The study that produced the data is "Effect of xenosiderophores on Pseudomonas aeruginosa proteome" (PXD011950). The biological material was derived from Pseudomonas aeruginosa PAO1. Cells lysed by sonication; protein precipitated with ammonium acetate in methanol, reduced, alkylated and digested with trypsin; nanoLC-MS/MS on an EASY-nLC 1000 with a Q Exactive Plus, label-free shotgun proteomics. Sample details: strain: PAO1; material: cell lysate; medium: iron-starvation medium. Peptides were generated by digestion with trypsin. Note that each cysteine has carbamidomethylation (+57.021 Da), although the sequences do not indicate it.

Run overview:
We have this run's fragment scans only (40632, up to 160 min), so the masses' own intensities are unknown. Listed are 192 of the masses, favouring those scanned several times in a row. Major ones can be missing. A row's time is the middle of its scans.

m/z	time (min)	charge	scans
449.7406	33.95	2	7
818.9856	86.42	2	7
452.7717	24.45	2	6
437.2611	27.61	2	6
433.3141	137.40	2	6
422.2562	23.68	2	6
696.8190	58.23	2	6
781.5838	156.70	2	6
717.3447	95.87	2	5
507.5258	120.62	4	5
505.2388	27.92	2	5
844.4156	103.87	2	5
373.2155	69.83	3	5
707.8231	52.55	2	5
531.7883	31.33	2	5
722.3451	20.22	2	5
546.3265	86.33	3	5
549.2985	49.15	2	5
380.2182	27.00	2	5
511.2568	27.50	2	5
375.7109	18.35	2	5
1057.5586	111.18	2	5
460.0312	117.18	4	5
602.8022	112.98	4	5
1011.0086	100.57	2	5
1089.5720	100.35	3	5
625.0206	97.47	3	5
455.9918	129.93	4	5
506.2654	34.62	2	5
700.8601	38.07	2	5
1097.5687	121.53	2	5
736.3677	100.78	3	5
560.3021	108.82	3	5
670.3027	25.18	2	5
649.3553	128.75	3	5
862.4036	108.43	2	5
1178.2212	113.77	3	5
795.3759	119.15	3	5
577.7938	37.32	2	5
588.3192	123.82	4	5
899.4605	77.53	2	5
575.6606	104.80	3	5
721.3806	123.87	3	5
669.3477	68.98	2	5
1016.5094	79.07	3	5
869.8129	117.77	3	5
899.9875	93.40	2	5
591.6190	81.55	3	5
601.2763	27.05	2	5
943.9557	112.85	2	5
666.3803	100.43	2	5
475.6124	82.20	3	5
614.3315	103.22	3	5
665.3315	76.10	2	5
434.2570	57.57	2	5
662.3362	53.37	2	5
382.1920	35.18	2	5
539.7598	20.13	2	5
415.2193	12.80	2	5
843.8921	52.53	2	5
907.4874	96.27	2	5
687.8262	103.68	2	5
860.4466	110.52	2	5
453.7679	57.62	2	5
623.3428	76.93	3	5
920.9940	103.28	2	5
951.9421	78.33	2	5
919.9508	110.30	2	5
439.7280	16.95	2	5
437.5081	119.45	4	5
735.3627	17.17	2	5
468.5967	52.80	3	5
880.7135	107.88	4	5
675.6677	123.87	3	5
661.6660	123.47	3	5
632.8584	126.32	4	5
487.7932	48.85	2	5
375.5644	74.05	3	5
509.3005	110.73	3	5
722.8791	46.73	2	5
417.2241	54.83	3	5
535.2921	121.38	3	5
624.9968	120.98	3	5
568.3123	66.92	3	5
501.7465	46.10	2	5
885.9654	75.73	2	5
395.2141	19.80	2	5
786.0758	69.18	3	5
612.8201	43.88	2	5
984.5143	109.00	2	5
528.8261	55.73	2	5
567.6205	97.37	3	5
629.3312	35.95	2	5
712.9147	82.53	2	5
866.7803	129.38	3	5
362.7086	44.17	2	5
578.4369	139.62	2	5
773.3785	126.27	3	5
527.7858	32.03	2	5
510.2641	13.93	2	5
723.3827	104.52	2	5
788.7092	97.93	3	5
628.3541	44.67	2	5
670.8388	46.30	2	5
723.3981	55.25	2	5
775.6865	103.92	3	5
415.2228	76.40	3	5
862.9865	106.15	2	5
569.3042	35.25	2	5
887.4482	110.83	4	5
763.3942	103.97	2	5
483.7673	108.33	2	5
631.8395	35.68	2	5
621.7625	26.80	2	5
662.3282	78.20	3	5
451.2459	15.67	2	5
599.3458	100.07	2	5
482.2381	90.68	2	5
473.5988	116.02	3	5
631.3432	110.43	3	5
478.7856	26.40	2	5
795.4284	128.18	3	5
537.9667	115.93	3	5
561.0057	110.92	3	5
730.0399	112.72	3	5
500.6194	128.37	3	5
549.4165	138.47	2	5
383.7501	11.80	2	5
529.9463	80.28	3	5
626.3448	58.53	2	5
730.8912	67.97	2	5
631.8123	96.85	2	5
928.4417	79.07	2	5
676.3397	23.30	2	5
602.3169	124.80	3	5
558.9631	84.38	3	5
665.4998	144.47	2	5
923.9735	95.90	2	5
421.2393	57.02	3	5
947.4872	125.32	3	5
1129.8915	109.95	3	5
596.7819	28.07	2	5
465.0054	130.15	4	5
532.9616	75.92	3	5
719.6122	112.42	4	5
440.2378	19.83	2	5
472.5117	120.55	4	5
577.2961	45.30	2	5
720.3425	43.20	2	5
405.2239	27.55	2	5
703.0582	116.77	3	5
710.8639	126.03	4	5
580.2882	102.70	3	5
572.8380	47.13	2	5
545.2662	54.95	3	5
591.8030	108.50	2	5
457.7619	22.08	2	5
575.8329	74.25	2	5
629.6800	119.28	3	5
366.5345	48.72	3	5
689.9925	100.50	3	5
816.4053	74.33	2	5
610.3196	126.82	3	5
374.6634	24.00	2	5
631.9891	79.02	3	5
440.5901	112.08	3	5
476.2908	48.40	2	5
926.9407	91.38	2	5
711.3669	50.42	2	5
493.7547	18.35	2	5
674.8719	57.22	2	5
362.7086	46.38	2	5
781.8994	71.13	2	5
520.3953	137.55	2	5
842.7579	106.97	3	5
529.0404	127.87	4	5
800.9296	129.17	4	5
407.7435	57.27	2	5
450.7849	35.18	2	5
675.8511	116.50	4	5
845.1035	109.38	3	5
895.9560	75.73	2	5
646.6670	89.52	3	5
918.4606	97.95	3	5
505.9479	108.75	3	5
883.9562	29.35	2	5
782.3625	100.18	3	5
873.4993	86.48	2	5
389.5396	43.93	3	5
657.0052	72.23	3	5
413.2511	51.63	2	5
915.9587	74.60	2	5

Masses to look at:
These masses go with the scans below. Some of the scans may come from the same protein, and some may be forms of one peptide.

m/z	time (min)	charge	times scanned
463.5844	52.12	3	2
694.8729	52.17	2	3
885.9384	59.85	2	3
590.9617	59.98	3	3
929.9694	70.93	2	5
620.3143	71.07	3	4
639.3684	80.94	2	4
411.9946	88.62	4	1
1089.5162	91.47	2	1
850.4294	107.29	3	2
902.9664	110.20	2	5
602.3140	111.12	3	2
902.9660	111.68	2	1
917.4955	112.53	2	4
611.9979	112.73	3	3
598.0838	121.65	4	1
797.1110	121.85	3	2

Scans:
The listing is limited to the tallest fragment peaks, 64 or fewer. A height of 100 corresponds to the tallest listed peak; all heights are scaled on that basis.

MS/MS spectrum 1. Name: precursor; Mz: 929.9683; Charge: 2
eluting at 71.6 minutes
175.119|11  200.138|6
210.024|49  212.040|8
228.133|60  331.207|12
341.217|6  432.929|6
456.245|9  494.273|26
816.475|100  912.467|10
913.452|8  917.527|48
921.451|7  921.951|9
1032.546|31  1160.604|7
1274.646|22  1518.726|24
Peptide call: LNIDENQDTPPKYGVR, 99%
From: Thioredoxin (trxA, Q9X2T1)
What each peak is: 175.119 (y1), 331.207 (y3), 494.273 (y4), 816.475 (y7), 917.527 (y8), 1032.546 (y9), 1160.604 (y10), 1274.646 (y11), 1518.726 (y13), 228.133 (b2), 341.217 (b3), 456.245 (b4), 200.138 (a2), 921.451 (precursor-17^2), 921.951 (precursor-17^2 isotope)

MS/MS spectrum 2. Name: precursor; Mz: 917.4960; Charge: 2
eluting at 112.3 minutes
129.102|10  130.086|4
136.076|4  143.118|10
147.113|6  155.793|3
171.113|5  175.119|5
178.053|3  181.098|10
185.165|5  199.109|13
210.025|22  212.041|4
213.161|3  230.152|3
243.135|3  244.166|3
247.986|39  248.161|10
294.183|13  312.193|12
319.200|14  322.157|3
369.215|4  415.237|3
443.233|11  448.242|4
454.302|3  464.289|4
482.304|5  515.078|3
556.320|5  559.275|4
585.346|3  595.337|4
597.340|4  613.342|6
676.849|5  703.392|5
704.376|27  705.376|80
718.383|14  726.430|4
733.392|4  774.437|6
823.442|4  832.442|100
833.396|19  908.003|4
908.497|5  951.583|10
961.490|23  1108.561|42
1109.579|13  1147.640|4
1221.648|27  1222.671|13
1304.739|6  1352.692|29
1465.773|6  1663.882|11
Peptide call: GIPTLMLFKDGNVEATK, 99%
From: Thioredoxin (trxA, Q9X2T1)
What each peak is: 147.113 (y1), 248.161 (y2), 319.200 (y3), 448.242 (y4), 718.383 (y7), 833.396 (y8), 961.490 (y9), 1108.561 (y10), 1221.648 (y11), 1352.692 (y12), 676.849 (y12^2), 1465.773 (y13), 733.392 (y13^2), 1663.882 (y15), 832.442 (y15^2), 171.113 (b2), 369.215 (b4), 482.304 (b5), 613.342 (b6), 726.430 (b7), 129.102 (y1-18), 130.086 (y1-17), 230.152 (y2-18), 823.442 (y15-18^2), 464.289 (b5-18), 595.337 (b6-18), 143.118 (a2), 454.302 (a5), 585.346 (a6), 908.497 (precursor-18^2), 181.098 (internal PT-18), 199.109 (internal PT), 294.183 (internal IPT-18), 312.193 (internal IPT), 443.233 (internal PTLM), 556.320 (internal PTLML), 703.392 (internal PTLMLF)

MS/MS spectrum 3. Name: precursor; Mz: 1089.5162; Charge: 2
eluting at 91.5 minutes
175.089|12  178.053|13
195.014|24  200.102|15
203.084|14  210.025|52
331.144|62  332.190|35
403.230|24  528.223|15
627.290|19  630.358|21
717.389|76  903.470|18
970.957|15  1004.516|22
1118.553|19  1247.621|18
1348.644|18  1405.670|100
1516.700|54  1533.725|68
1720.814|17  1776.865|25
Peptide call: AMQAGSVQGTENTWSNLAGQK, 99%
From: Probable c4-dicarboxylate-binding protein (PA4616, Q9HVH5)
What each peak is: 332.190 (y3), 403.230 (y4), 630.358 (y6), 717.389 (y7), 903.470 (y8), 1004.516 (y9), 1118.553 (y10), 1348.644 (y12), 1405.670 (y13), 1533.725 (y14), 1776.865 (y17), 203.084 (b2), 331.144 (b3), 1516.700 (y14-17), 528.223 (b6-18), 627.290 (b7-18), 175.089 (a2), 200.102 (internal QA)

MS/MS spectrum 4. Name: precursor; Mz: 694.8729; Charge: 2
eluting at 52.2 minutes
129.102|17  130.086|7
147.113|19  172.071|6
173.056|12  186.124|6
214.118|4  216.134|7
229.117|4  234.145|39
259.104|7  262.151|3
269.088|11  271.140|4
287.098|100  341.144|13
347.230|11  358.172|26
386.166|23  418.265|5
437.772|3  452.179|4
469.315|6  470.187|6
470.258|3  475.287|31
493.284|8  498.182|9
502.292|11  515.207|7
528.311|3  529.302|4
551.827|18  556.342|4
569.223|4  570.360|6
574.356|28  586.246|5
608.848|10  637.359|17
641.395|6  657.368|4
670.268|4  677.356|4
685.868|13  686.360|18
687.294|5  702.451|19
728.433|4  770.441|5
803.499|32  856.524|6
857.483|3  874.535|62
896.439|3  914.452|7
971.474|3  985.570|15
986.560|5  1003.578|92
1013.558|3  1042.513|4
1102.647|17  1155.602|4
Peptide call: DGNVEATKVGALSK, 99%
From: Thioredoxin (trxA, Q9X2T1)
What each peak is: 147.113 (y1), 234.145 (y2), 347.230 (y3), 418.265 (y4), 475.287 (y5), 574.356 (y6), 702.451 (y7), 803.499 (y8), 874.535 (y9), 437.772 (y9^2), 1003.578 (y10), 502.292 (y10^2), 1102.647 (y11), 551.827 (y11^2), 608.848 (y12^2), 637.359 (y13^2), 173.056 (b2), 287.098 (b3), 386.166 (b4), 515.207 (b5), 586.246 (b6), 687.294 (b7), 914.452 (b9), 971.474 (b10), 1042.513 (b11), 1155.602 (b12), 129.102 (y1-18), 130.086 (y1-17), 216.134 (y2-18), 556.342 (y6-18), 856.524 (y9-18), 985.570 (y10-18), 986.560 (y10-17), 493.284 (y10-18^2), 269.088 (b3-18), 498.182 (b5-17), 569.223 (b6-17), 670.268 (b7-17), 896.439 (b9-18), 259.104 (a3), 358.172 (a4), 685.868 (precursor-18^2), 686.360 (precursor-17^2), 172.071 (internal GN), 186.124 (internal NV-28), 214.118 (internal NV), 229.117 (internal VE), 271.140 (internal GNV)

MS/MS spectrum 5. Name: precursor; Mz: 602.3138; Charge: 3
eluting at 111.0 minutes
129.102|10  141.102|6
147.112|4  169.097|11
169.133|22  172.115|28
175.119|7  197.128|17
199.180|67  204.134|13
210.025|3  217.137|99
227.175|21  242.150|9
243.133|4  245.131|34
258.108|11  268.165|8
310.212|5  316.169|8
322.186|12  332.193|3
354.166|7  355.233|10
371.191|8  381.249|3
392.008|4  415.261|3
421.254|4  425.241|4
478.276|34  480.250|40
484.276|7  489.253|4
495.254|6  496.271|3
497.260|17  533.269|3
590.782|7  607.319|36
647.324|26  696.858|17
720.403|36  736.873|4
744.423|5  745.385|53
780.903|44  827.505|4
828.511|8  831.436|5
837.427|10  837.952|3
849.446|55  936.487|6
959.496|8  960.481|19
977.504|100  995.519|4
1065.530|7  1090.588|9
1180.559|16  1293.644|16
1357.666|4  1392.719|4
Peptide call: MIAPVLDEVARDYQGK, 99%
From: Thioredoxin (trxA, Q9X2T1)
What each peak is: 147.112 (y1), 204.134 (y2), 332.193 (y3), 495.254 (y4), 837.427 (y7), 936.487 (y8), 1065.530 (y9), 533.269 (y9^2), 1180.559 (y10), 590.782 (y10^2), 1293.644 (y11), 647.324 (y11^2), 1392.719 (y12), 696.858 (y12^2), 745.385 (y13^2), 497.260 (y13^3), 780.903 (y14^2), 245.131 (b2), 316.169 (b3), 129.102 (y1-18), 736.873 (y13-17^2), 217.137 (a2), 268.165 (internal APV), 310.212 (internal PVL), 381.249 (internal IAPV), 425.241 (internal PVLD)

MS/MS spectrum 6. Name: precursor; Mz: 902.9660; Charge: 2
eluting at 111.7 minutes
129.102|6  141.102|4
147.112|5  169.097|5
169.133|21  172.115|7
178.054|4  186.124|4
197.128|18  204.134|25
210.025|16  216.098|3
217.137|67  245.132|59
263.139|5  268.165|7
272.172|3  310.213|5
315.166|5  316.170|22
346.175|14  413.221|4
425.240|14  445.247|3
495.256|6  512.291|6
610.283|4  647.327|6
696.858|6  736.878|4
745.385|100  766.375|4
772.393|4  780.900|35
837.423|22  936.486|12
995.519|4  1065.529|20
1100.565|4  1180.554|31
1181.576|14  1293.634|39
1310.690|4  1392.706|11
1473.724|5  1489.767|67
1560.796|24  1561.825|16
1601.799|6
Same neutral mass as scan 5, at another charge. The peaks in common include that scan's y9, y10, y11, y11^2, y12, y12^2, y13^2 and y14^2.
Peptide call: MIAPVLDEVARDYQGK, 99%
From: Thioredoxin (trxA, Q9X2T1)
What each peak is: 147.112 (y1), 204.134 (y2), 495.256 (y4), 610.283 (y5), 766.375 (y6), 837.423 (y7), 936.486 (y8), 1065.529 (y9), 1180.554 (y10), 1293.634 (y11), 647.327 (y11^2), 1392.706 (y12), 696.858 (y12^2), 1489.767 (y13), 745.385 (y13^2), 1560.796 (y14), 780.900 (y14^2), 245.132 (b2), 316.170 (b3), 413.221 (b4), 512.291 (b5), 1310.690 (b12), 1473.724 (b13), 1601.799 (b14), 129.102 (y1-18), 186.124 (y2-18), 315.166 (y3-17), 736.878 (y13-17^2), 772.393 (y14-17^2), 217.137 (a2), 141.102 (internal AP-28), 169.097 (internal AP), 169.133 (internal PV-28), 197.128 (internal PV), 268.165 (internal APV), 310.213 (internal PVL), 425.240 (internal PVLD)

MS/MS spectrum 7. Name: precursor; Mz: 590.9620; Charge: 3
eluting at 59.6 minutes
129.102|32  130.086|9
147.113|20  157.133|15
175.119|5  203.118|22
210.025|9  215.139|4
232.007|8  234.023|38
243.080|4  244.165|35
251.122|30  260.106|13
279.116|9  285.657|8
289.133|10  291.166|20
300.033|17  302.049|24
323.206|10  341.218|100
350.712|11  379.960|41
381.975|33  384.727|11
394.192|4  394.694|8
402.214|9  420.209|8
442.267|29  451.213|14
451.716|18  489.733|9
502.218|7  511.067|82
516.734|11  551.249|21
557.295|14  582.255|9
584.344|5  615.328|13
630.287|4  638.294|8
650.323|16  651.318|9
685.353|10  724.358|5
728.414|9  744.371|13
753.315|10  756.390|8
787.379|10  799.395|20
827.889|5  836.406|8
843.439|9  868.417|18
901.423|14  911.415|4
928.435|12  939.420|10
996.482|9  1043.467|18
Peptide call: VCKLNIDENQDTPPK, 99%
From: Thioredoxin (trxA, Q9X2T1)
What each peak is: 147.113 (y1), 244.165 (y2), 341.218 (y3), 442.267 (y4), 557.295 (y5), 685.353 (y6), 799.395 (y7), 928.435 (y8), 1043.467 (y9), 756.390 (y13^2), 836.406 (y14^2), 260.106 (b2), 615.328 (b5), 728.414 (b6), 843.439 (b7), 129.102 (y1-18), 130.086 (y1-17), 323.206 (y3-18), 911.415 (y8-17), 827.889 (y14-17^2)

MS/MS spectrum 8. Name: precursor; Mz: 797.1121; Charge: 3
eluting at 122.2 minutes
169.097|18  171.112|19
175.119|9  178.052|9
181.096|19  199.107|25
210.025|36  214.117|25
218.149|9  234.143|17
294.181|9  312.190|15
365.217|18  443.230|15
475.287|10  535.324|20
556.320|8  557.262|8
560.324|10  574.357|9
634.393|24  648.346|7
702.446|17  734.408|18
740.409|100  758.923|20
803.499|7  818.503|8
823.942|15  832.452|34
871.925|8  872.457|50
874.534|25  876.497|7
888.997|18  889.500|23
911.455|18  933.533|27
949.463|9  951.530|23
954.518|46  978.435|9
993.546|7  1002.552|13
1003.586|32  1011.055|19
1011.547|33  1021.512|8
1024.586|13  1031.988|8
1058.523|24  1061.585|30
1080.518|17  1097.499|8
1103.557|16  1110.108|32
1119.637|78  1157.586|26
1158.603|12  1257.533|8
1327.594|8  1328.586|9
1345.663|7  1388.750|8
Compared with scan 2, the neutral mass is about 555.34 Da heavier. The peaks in common include that scan's b2. Moved by the same mass: scan 2's y1 to 702.446 (y7 here), y2 to 803.499 (y8 here), y3 to 874.534 (y9 here), y4 to 1003.586 (y10 here), y8 to 1388.750 (y14 here).
Peptide call: GIPTLMLFKDGNVEATKVGALSK, 99%
From: Thioredoxin (trxA, Q9X2T1)
What each peak is: 234.143 (y2), 475.287 (y5), 574.357 (y6), 702.446 (y7), 803.499 (y8), 874.534 (y9), 1003.586 (y10), 1388.750 (y14), 758.923 (y15^2), 832.452 (y16^2), 888.997 (y17^2), 954.518 (y18^2), 1011.055 (y19^2), 1061.585 (y20^2), 1110.108 (y21^2), 740.409 (y21^3), 171.112 (b2), 823.942 (y16-17^2), 1002.552 (y19-17^2), 294.181 (internal IPT-18), 312.190 (internal IPT), 443.230 (internal PTLM), 556.320 (internal PTLML), 889.500 (y17^2 isotope)

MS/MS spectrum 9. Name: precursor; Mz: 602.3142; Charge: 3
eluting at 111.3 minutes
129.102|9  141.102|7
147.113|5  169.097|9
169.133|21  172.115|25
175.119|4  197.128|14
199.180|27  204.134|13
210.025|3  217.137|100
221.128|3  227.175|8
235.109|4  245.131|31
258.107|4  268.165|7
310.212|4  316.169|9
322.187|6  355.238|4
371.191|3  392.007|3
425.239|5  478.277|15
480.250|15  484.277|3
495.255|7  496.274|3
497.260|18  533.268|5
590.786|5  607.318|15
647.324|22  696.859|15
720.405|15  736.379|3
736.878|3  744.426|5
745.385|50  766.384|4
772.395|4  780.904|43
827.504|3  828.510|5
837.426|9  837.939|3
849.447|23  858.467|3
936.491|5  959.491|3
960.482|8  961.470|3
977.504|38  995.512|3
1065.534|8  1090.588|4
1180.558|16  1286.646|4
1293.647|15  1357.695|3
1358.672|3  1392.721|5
Same precursor as scan 5 and at about the same time. The peaks in common include that scan's y10^2, y11, y11^2, y12, y12^2, y13^2, y13^3 and y14^2.
Peptide call: MIAPVLDEVARDYQGK, 99%
From: Thioredoxin (trxA, Q9X2T1)
What each peak is: 147.113 (y1), 204.134 (y2), 495.255 (y4), 766.384 (y6), 837.426 (y7), 936.491 (y8), 1065.534 (y9), 533.268 (y9^2), 1180.558 (y10), 590.786 (y10^2), 1293.647 (y11), 647.324 (y11^2), 1392.721 (y12), 696.859 (y12^2), 745.385 (y13^2), 497.260 (y13^3), 780.904 (y14^2), 245.131 (b2), 316.169 (b3), 129.102 (y1-18), 736.379 (y13-18^2), 736.878 (y13-17^2), 772.395 (y14-17^2), 217.137 (a2), 141.102 (internal AP-28), 169.097 (internal AP), 169.133 (internal PV-28), 197.128 (internal PV), 268.165 (internal APV), 310.212 (internal PVL), 425.239 (internal PVLD)

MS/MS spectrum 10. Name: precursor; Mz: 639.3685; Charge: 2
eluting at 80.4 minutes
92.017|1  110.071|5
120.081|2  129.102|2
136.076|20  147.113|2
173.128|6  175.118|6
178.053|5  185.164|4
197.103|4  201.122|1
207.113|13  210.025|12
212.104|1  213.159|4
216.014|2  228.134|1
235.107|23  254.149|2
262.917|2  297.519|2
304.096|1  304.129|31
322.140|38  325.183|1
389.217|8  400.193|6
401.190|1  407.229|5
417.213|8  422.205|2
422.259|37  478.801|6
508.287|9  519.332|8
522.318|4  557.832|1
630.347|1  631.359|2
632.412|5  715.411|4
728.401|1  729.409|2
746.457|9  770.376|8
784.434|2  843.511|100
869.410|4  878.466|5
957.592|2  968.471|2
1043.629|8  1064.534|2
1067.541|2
Peptide call: unknown

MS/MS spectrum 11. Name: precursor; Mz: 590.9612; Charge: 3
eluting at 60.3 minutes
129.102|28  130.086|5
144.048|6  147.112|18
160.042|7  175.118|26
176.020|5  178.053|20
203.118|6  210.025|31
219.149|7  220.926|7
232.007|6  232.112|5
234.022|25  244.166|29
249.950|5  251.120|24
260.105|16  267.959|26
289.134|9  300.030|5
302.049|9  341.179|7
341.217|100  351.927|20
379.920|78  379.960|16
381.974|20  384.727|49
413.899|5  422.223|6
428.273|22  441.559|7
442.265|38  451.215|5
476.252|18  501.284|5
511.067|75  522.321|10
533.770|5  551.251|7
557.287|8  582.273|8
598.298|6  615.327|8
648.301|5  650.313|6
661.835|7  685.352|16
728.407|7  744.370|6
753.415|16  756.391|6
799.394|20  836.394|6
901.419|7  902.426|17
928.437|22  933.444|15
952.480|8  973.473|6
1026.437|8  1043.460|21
The same precursor as scan 7. Shared peaks include that scan's y4, y5, y6, y7, y8, y9, y13^2 and y14^2.
Peptide call: VCKLNIDENQDTPPK, 99%
From: Thioredoxin (trxA, Q9X2T1)
What each peak is: 147.112 (y1), 244.166 (y2), 341.217 (y3), 442.265 (y4), 557.287 (y5), 685.352 (y6), 799.394 (y7), 928.437 (y8), 1043.460 (y9), 756.391 (y13^2), 836.394 (y14^2), 260.105 (b2), 501.284 (b4), 615.327 (b5), 728.407 (b6), 422.223 (b7^2), 129.102 (y1-18), 130.086 (y1-17), 1026.437 (y9-17), 598.298 (b5-17), 232.112 (a2)

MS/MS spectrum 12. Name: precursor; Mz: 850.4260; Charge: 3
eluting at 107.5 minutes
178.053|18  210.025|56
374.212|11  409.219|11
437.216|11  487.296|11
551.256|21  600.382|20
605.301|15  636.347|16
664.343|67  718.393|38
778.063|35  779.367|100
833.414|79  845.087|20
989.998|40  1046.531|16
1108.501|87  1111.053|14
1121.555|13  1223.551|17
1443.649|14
Peptide call: no confident match

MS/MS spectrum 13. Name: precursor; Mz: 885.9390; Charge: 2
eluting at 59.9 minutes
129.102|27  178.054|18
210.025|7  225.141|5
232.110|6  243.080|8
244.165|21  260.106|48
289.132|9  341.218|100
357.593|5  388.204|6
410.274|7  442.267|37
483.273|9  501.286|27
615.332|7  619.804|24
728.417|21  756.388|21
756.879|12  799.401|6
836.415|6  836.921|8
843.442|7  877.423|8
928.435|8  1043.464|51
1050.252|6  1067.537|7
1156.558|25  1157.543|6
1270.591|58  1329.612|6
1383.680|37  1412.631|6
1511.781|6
Same neutral mass as scan 7, in a different charge state and at about the same time. The peaks in common include scan 7's y2, y3, y4, y7, y8, y9, y13^2 and y14^2.
Peptide call: VCKLNIDENQDTPPK, 99%
From: Thioredoxin (trxA, Q9X2T1)
What each peak is: 244.165 (y2), 341.218 (y3), 442.267 (y4), 799.401 (y7), 928.435 (y8), 1043.464 (y9), 1156.558 (y10), 1270.591 (y11), 1383.680 (y12), 1511.781 (y13), 756.388 (y13^2), 836.415 (y14^2), 260.106 (b2), 388.204 (b3), 501.286 (b4), 615.332 (b5), 728.417 (b6), 843.442 (b7), 1329.612 (b11), 129.102 (y1-18), 483.273 (b4-18), 1412.631 (b12-18), 232.110 (a2), 877.423 (precursor-17^2), 289.132 (internal CK), 836.921 (y14^2 isotope)

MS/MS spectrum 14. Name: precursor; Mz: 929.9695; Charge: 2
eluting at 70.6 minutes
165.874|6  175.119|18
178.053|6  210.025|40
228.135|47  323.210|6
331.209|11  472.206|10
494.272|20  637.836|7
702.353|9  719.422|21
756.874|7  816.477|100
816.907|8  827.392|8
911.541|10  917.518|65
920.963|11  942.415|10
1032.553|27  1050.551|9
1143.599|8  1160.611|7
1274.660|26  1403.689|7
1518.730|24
The same precursor as scan 1. The peaks in common include that scan's y3, y4, y7, y8, y9, y10, y11 and y13.
Peptide call: LNIDENQDTPPKYGVR, 99%
From: Thioredoxin (trxA, Q9X2T1)
What each peak is: 175.119 (y1), 331.209 (y3), 494.272 (y4), 719.422 (y6), 816.477 (y7), 917.518 (y8), 1032.553 (y9), 1160.611 (y10), 1274.660 (y11), 637.836 (y11^2), 1403.689 (y12), 702.353 (y12^2), 1518.730 (y13), 228.135 (b2), 827.392 (b7), 942.415 (b8), 1143.599 (y10-17), 323.210 (b3-18), 920.963 (precursor-18^2), 472.206 (internal NIDE)

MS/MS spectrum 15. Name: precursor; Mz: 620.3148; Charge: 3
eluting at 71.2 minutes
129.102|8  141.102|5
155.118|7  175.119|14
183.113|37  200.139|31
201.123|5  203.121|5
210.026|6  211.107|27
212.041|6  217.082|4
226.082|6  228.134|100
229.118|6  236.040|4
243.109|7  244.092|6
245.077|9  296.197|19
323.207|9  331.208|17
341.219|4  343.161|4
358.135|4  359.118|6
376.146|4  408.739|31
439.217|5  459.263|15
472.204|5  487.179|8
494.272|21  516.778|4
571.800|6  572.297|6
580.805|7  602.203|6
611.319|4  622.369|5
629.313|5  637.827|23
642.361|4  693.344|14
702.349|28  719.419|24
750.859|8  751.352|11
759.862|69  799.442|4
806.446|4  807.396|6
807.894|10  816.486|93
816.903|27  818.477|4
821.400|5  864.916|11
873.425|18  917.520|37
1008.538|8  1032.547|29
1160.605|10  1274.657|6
Same neutral mass as scan 1, in a different charge state and at about the same time. The peaks in common include that scan's b3, y1, y3, y4, y8, y9, y10 and y11.
Peptide call: LNIDENQDTPPKYGVR, 99%
From: Thioredoxin (trxA, Q9X2T1)
What each peak is: 175.119 (y1), 331.208 (y3), 494.272 (y4), 622.369 (y5), 719.419 (y6), 408.739 (y7^2), 917.520 (y8), 459.263 (y8^2), 1032.547 (y9), 516.778 (y9^2), 1160.605 (y10), 580.805 (y10^2), 1274.657 (y11), 637.827 (y11^2), 702.349 (y12^2), 759.862 (y13^2), 873.425 (y15^2), 228.134 (b2), 341.219 (b3), 799.442 (y7-17), 571.800 (y10-18^2), 572.297 (y10-17^2), 629.313 (y11-17^2), 693.344 (y12-18^2), 750.859 (y13-18^2), 751.352 (y13-17^2), 807.396 (y14-18^2), 807.894 (y14-17^2), 864.916 (y15-17^2), 211.107 (b2-17), 323.207 (b3-18), 439.217 (b4-17), 200.139 (a2), 201.123 (internal ID-28), 217.082 (internal DT), 226.082 (internal EN-18), 229.118 (internal ID), 243.109 (internal NQ), 244.092 (internal EN), 245.077 (internal DE), 343.161 (internal NID), 358.135 (internal NQD), 359.118 (internal DEN), 472.204 (internal NIDE), 487.179 (internal DENQ), 642.361 (internal PPKYGV)

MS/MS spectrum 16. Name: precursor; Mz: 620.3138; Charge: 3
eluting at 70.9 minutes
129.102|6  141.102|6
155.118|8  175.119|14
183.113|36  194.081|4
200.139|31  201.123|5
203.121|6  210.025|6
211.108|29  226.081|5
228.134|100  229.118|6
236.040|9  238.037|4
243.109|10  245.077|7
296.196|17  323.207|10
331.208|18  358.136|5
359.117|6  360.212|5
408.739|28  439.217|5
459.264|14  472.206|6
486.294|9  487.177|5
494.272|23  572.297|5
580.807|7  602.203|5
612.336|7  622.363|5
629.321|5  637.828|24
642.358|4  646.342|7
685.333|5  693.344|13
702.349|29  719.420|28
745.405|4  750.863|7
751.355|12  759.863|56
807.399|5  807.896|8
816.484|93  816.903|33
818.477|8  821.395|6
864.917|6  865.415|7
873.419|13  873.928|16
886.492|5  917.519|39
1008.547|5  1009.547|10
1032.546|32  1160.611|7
The same neutral mass as scan 1, at another charge. Recurring here: that scan's b2, y1, y3, y4, y8, y9 and y10.
Peptide call: LNIDENQDTPPKYGVR, 99%
From: Thioredoxin (trxA, Q9X2T1)
What each peak is: 175.119 (y1), 331.208 (y3), 494.272 (y4), 622.363 (y5), 719.420 (y6), 360.212 (y6^2), 408.739 (y7^2), 917.519 (y8), 459.264 (y8^2), 1032.546 (y9), 1160.611 (y10), 580.807 (y10^2), 637.828 (y11^2), 702.349 (y12^2), 759.863 (y13^2), 873.419 (y15^2), 228.134 (b2), 572.297 (y10-17^2), 629.321 (y11-17^2), 693.344 (y12-18^2), 750.863 (y13-18^2), 751.355 (y13-17^2), 807.399 (y14-18^2), 807.896 (y14-17^2), 864.917 (y15-17^2), 211.108 (b2-17), 323.207 (b3-18), 439.217 (b4-17), 200.139 (a2), 201.123 (internal ID-28), 229.118 (internal ID), 243.109 (internal NQ), 245.077 (internal DE), 358.136 (internal NQD), 359.117 (internal DEN), 472.206 (internal NIDE), 487.177 (internal DENQ), 642.358 (internal PPKYGV), 865.415 (y15-17^2 isotope), 873.928 (y15^2 isotope)

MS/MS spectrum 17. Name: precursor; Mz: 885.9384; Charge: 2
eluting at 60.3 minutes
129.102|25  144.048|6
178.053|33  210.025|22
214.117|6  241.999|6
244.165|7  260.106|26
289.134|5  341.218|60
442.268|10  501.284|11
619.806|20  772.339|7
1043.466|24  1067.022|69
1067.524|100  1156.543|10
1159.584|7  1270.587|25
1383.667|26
The same neutral mass as scan 11, in a different charge state and at about the same time. The peaks in common include scan 11's b2, b4, y2, y3, y4 and y9.
Peptide call: VCKLNIDENQDTPPK, 99%
From: Thioredoxin (trxA, Q9X2T1)
What each peak is: 244.165 (y2), 341.218 (y3), 442.268 (y4), 1043.466 (y9), 1156.543 (y10), 1270.587 (y11), 1383.667 (y12), 260.106 (b2), 501.284 (b4), 129.102 (y1-18)

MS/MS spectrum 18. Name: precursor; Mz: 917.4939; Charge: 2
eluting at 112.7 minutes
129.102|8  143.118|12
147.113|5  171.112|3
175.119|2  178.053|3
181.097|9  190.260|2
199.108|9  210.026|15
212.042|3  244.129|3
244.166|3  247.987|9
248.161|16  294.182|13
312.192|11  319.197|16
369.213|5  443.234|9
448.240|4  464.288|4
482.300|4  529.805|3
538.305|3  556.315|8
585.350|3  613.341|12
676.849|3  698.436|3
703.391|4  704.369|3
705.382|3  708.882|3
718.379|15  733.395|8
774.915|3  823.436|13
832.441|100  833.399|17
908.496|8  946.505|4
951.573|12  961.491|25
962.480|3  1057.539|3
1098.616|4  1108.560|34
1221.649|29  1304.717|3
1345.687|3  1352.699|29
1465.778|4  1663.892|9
The same precursor as scan 2 and at about the same time. Recurring here: that scan's y10, y11, y12, y12^2, y13, y13^2, y15 and y15^2.
Peptide call: GIPTLMLFKDGNVEATK, 99%
From: Thioredoxin (trxA, Q9X2T1)
What each peak is: 147.113 (y1), 248.161 (y2), 319.197 (y3), 448.240 (y4), 718.379 (y7), 833.399 (y8), 961.491 (y9), 1108.560 (y10), 1221.649 (y11), 1352.699 (y12), 676.849 (y12^2), 1465.778 (y13), 733.395 (y13^2), 1663.892 (y15), 832.441 (y15^2), 171.112 (b2), 369.213 (b4), 482.300 (b5), 613.341 (b6), 129.102 (y1-18), 774.915 (y14-18^2), 823.436 (y15-18^2), 464.288 (b5-18), 1098.616 (b10-18), 143.118 (a2), 908.496 (precursor-18^2), 181.097 (internal PT-18), 199.108 (internal PT), 244.129 (internal KD), 294.182 (internal IPT-18), 312.192 (internal IPT), 443.234 (internal PTLM), 556.315 (internal PTLML)

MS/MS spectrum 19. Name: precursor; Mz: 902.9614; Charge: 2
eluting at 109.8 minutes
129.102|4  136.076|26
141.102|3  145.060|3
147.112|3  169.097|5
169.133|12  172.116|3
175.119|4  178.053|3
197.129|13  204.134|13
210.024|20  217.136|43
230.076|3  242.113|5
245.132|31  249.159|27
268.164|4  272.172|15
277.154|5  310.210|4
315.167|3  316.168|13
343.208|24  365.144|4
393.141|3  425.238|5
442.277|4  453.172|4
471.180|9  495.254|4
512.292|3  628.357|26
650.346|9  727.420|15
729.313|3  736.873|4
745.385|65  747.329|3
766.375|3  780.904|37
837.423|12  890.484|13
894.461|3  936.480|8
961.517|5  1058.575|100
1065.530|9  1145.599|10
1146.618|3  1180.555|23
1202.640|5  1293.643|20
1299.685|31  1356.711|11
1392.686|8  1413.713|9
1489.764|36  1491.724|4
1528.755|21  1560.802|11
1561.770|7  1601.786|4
The same precursor as scan 6, but 2 min earlier. Recurring here: scan 6's y8, y9, y10, y11, y13, y13^2, y14 and y14^2.
Peptide call: MIAPVLDEVARDYQGK, 90%
From: Thioredoxin (trxA, Q9X2T1)
What each peak is: 147.112 (y1), 204.134 (y2), 495.254 (y4), 766.375 (y6), 837.423 (y7), 936.480 (y8), 1065.530 (y9), 1180.555 (y10), 1293.643 (y11), 1489.764 (y13), 745.385 (y13^2), 1560.802 (y14), 780.904 (y14^2), 245.132 (b2), 316.168 (b3), 512.292 (b5), 1601.786 (b14), 129.102 (y1-18), 315.167 (y3-17), 736.873 (y13-17^2), 217.136 (a2), 894.461 (precursor-17^2), 141.102 (internal AP-28), 169.097 (internal AP), 169.133 (internal PV-28), 197.129 (internal PV), 268.164 (internal APV), 310.210 (internal PVL), 425.238 (internal PVLD), 136.076 (immonium Y)

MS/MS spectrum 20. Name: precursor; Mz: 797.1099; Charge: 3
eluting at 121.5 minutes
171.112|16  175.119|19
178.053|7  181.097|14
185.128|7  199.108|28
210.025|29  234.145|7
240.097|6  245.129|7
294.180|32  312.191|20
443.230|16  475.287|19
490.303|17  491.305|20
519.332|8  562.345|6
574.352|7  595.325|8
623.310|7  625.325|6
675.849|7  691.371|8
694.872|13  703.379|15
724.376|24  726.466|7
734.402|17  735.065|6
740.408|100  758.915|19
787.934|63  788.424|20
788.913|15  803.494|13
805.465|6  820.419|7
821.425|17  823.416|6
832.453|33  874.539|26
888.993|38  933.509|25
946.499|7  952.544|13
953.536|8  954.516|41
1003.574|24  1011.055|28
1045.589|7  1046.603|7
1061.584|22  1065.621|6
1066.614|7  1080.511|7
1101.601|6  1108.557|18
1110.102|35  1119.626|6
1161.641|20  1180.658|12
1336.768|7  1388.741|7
Same precursor as scan 8. Recurring here: scan 8's y15^2, y16^2, y17^2, y18^2, y19^2, y20^2, y21^2 and y21^3.
Peptide call: GIPTLMLFKDGNVEATKVGALSK, 99%
From: Thioredoxin (trxA, Q9X2T1)
What each peak is: 234.145 (y2), 475.287 (y5), 574.352 (y6), 803.494 (y8), 874.539 (y9), 1003.574 (y10), 1388.741 (y14), 694.872 (y14^2), 758.915 (y15^2), 832.453 (y16^2), 888.993 (y17^2), 954.516 (y18^2), 1011.055 (y19^2), 1061.584 (y20^2), 1110.102 (y21^2), 740.408 (y21^3), 171.112 (b2), 1101.601 (y21-17^2), 595.325 (b6-18), 294.180 (internal IPT-18), 312.191 (internal IPT), 443.230 (internal PTLM), 703.379 (internal PTLMLF)

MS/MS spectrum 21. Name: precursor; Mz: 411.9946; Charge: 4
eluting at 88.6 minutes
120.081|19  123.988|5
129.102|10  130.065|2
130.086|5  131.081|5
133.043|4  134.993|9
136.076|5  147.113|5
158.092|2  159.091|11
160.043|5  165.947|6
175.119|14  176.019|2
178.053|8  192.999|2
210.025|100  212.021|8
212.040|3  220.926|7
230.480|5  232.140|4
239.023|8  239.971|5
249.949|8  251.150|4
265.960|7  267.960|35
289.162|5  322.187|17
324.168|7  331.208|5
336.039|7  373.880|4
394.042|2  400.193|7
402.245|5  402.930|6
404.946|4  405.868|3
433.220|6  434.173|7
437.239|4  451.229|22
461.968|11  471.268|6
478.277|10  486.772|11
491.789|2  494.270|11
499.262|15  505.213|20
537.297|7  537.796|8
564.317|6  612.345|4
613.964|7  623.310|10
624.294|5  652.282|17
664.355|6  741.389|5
Peptide call: no reliable match
Some peaks fit a peptide that may have been co-isolated: RADGVLEYVGR (3+, m/z 412.22): 175.119 (y1), 232.140 (y2), 331.208 (y3), 400.193 (b4), 494.270 (y4), 499.262 (b5), 612.345 (b6), 623.310 (y5), 741.389 (b7)

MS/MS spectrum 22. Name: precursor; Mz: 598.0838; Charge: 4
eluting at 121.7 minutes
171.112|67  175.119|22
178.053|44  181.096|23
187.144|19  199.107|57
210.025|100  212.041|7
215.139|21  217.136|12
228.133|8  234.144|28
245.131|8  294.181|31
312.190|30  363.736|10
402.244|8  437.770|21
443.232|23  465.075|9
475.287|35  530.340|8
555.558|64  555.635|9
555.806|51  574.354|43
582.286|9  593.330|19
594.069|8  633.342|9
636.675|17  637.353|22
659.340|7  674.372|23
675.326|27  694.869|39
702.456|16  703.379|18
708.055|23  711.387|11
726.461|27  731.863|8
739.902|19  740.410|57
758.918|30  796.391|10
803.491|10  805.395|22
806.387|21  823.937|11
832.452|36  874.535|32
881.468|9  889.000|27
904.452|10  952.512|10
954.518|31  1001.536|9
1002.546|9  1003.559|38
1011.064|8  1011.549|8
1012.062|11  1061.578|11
The same neutral mass as scan 20, at another charge and at about the same time. Recurring here: scan 20's y14^2, y15^2, y16^2, y17^2, y18^2, y19^2, y20^2 and y21^3.
Peptide call: GIPTLMLFKDGNVEATKVGALSK, 99%
From: Thioredoxin (trxA, Q9X2T1)
What each peak is: 234.144 (y2), 475.287 (y5), 574.354 (y6), 702.456 (y7), 803.491 (y8), 874.535 (y9), 437.770 (y9^2), 1003.559 (y10), 637.353 (y13^2), 694.869 (y14^2), 758.918 (y15^2), 832.452 (y16^2), 889.000 (y17^2), 954.518 (y18^2), 636.675 (y18^3), 1011.064 (y19^2), 674.372 (y19^3), 1061.578 (y20^2), 708.055 (y20^3), 740.410 (y21^3), 555.558 (y21^4), 171.112 (b2), 823.937 (y16-17^2), 1002.546 (y19-17^2), 181.096 (internal PT-18), 187.144 (internal TL-28), 199.107 (internal PT), 215.139 (internal TL), 217.136 (internal LM-28), 228.133 (internal VGA), 245.131 (internal LM), 294.181 (internal IPT-18), 312.190 (internal IPT), 443.232 (internal PTLM), 703.379 (internal PTLMLF), 555.806 (y21^4 isotope)

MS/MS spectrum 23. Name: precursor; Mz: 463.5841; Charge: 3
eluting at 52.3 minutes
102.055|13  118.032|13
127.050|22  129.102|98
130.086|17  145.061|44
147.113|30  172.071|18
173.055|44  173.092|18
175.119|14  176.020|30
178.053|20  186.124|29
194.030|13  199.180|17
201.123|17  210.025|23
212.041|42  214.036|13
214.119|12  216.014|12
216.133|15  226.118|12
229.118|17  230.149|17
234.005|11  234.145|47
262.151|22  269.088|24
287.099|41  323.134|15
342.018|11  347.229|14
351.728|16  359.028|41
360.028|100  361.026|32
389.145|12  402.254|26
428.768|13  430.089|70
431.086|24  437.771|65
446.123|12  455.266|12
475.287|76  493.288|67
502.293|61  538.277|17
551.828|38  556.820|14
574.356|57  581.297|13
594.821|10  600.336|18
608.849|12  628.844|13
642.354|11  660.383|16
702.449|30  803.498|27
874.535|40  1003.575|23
Same neutral mass as scan 4, in a different charge state and at about the same time. Shared peaks include that scan's y7, y8, y9, y9^2, y10, y10^2, y11^2 and y12^2.
Peptide call: DGNVEATKVGALSK, 99%
From: Thioredoxin (trxA, Q9X2T1)
What each peak is: 147.113 (y1), 234.145 (y2), 347.229 (y3), 475.287 (y5), 574.356 (y6), 702.449 (y7), 351.728 (y7^2), 803.498 (y8), 402.254 (y8^2), 874.535 (y9), 437.771 (y9^2), 1003.575 (y10), 502.293 (y10^2), 551.828 (y11^2), 608.849 (y12^2), 173.055 (b2), 287.099 (b3), 129.102 (y1-18), 130.086 (y1-17), 216.133 (y2-18), 201.123 (y4-17^2), 428.768 (y9-18^2), 493.288 (y10-18^2), 600.336 (y12-17^2), 628.844 (y13-17^2), 269.088 (b3-18), 145.061 (a2), 172.071 (internal GN), 173.092 (internal AT), 186.124 (internal NV-28), 214.119 (internal NV), 229.118 (internal VE), 230.149 (internal TK), 102.055 (immonium E)

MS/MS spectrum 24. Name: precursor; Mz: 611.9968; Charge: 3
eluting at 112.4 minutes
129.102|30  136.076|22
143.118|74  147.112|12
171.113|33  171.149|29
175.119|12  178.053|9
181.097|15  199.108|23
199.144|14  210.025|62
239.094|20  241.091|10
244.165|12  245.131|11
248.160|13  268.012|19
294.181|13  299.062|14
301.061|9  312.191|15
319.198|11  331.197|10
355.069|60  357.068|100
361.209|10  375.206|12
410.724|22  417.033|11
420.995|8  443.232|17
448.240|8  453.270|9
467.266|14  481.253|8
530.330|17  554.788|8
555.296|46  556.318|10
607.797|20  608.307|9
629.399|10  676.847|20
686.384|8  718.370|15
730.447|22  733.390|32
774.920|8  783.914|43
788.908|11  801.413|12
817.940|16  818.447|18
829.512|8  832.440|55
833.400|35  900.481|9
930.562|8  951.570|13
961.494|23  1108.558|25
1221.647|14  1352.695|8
Same neutral mass as scan 18, at another charge and at about the same time. The peaks in common include that scan's y8, y9, y10, y11, y12, y12^2, y13^2 and y15^2.
Peptide call: GIPTLMLFKDGNVEATK, 99%
From: Thioredoxin (trxA, Q9X2T1)
What each peak is: 147.112 (y1), 248.160 (y2), 319.198 (y3), 448.240 (y4), 718.370 (y7), 833.400 (y8), 961.494 (y9), 481.253 (y9^2), 1108.558 (y10), 554.788 (y10^2), 1221.647 (y11), 1352.695 (y12), 676.847 (y12^2), 733.390 (y13^2), 783.914 (y14^2), 832.440 (y15^2), 555.296 (y15^3), 171.113 (b2), 129.102 (y1-18), 143.118 (a2), 294.181 (internal IPT-18), 312.191 (internal IPT), 443.232 (internal PTLM), 556.318 (internal PTLML)

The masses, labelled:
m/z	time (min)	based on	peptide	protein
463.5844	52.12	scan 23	DGNVEATKVGALSK	trxA
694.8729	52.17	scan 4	DGNVEATKVGALSK	trxA
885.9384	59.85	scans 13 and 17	VCKLNIDENQDTPPK	trxA
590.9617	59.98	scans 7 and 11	VCKLNIDENQDTPPK	trxA
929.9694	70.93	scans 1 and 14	LNIDENQDTPPKYGVR	trxA
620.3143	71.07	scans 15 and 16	LNIDENQDTPPKYGVR	trxA
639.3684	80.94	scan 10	unknown	-
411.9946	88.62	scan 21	unknown	-
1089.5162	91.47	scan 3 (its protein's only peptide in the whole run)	AMQAGSVQGTENTWSNLAGQK	Probable c4-dicarboxylate-binding protein (Q9HVH5) (rests on one peptide)
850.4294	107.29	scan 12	unknown	-
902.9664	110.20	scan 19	MIAPVLDEVARDYQGK	trxA
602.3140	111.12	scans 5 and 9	MIAPVLDEVARDYQGK	trxA
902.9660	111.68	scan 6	MIAPVLDEVARDYQGK	trxA
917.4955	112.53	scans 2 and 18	GIPTLMLFKDGNVEATK	trxA
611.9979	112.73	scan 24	GIPTLMLFKDGNVEATK	trxA
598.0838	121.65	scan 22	GIPTLMLFKDGNVEATKVGALSK	trxA
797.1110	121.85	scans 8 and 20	GIPTLMLFKDGNVEATKVGALSK	trxA

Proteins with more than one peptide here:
- Scans 1, 2, 4, 5, 6, 7, 8, 9, 11, 13, 14, 15, 16, 17, 18, 19, 20, 22, 23 and 24: 6 peptides of Thioredoxin (trxA, Q9X2T1). These scans cover residues 38-53 and 56-97 of its 108 residues.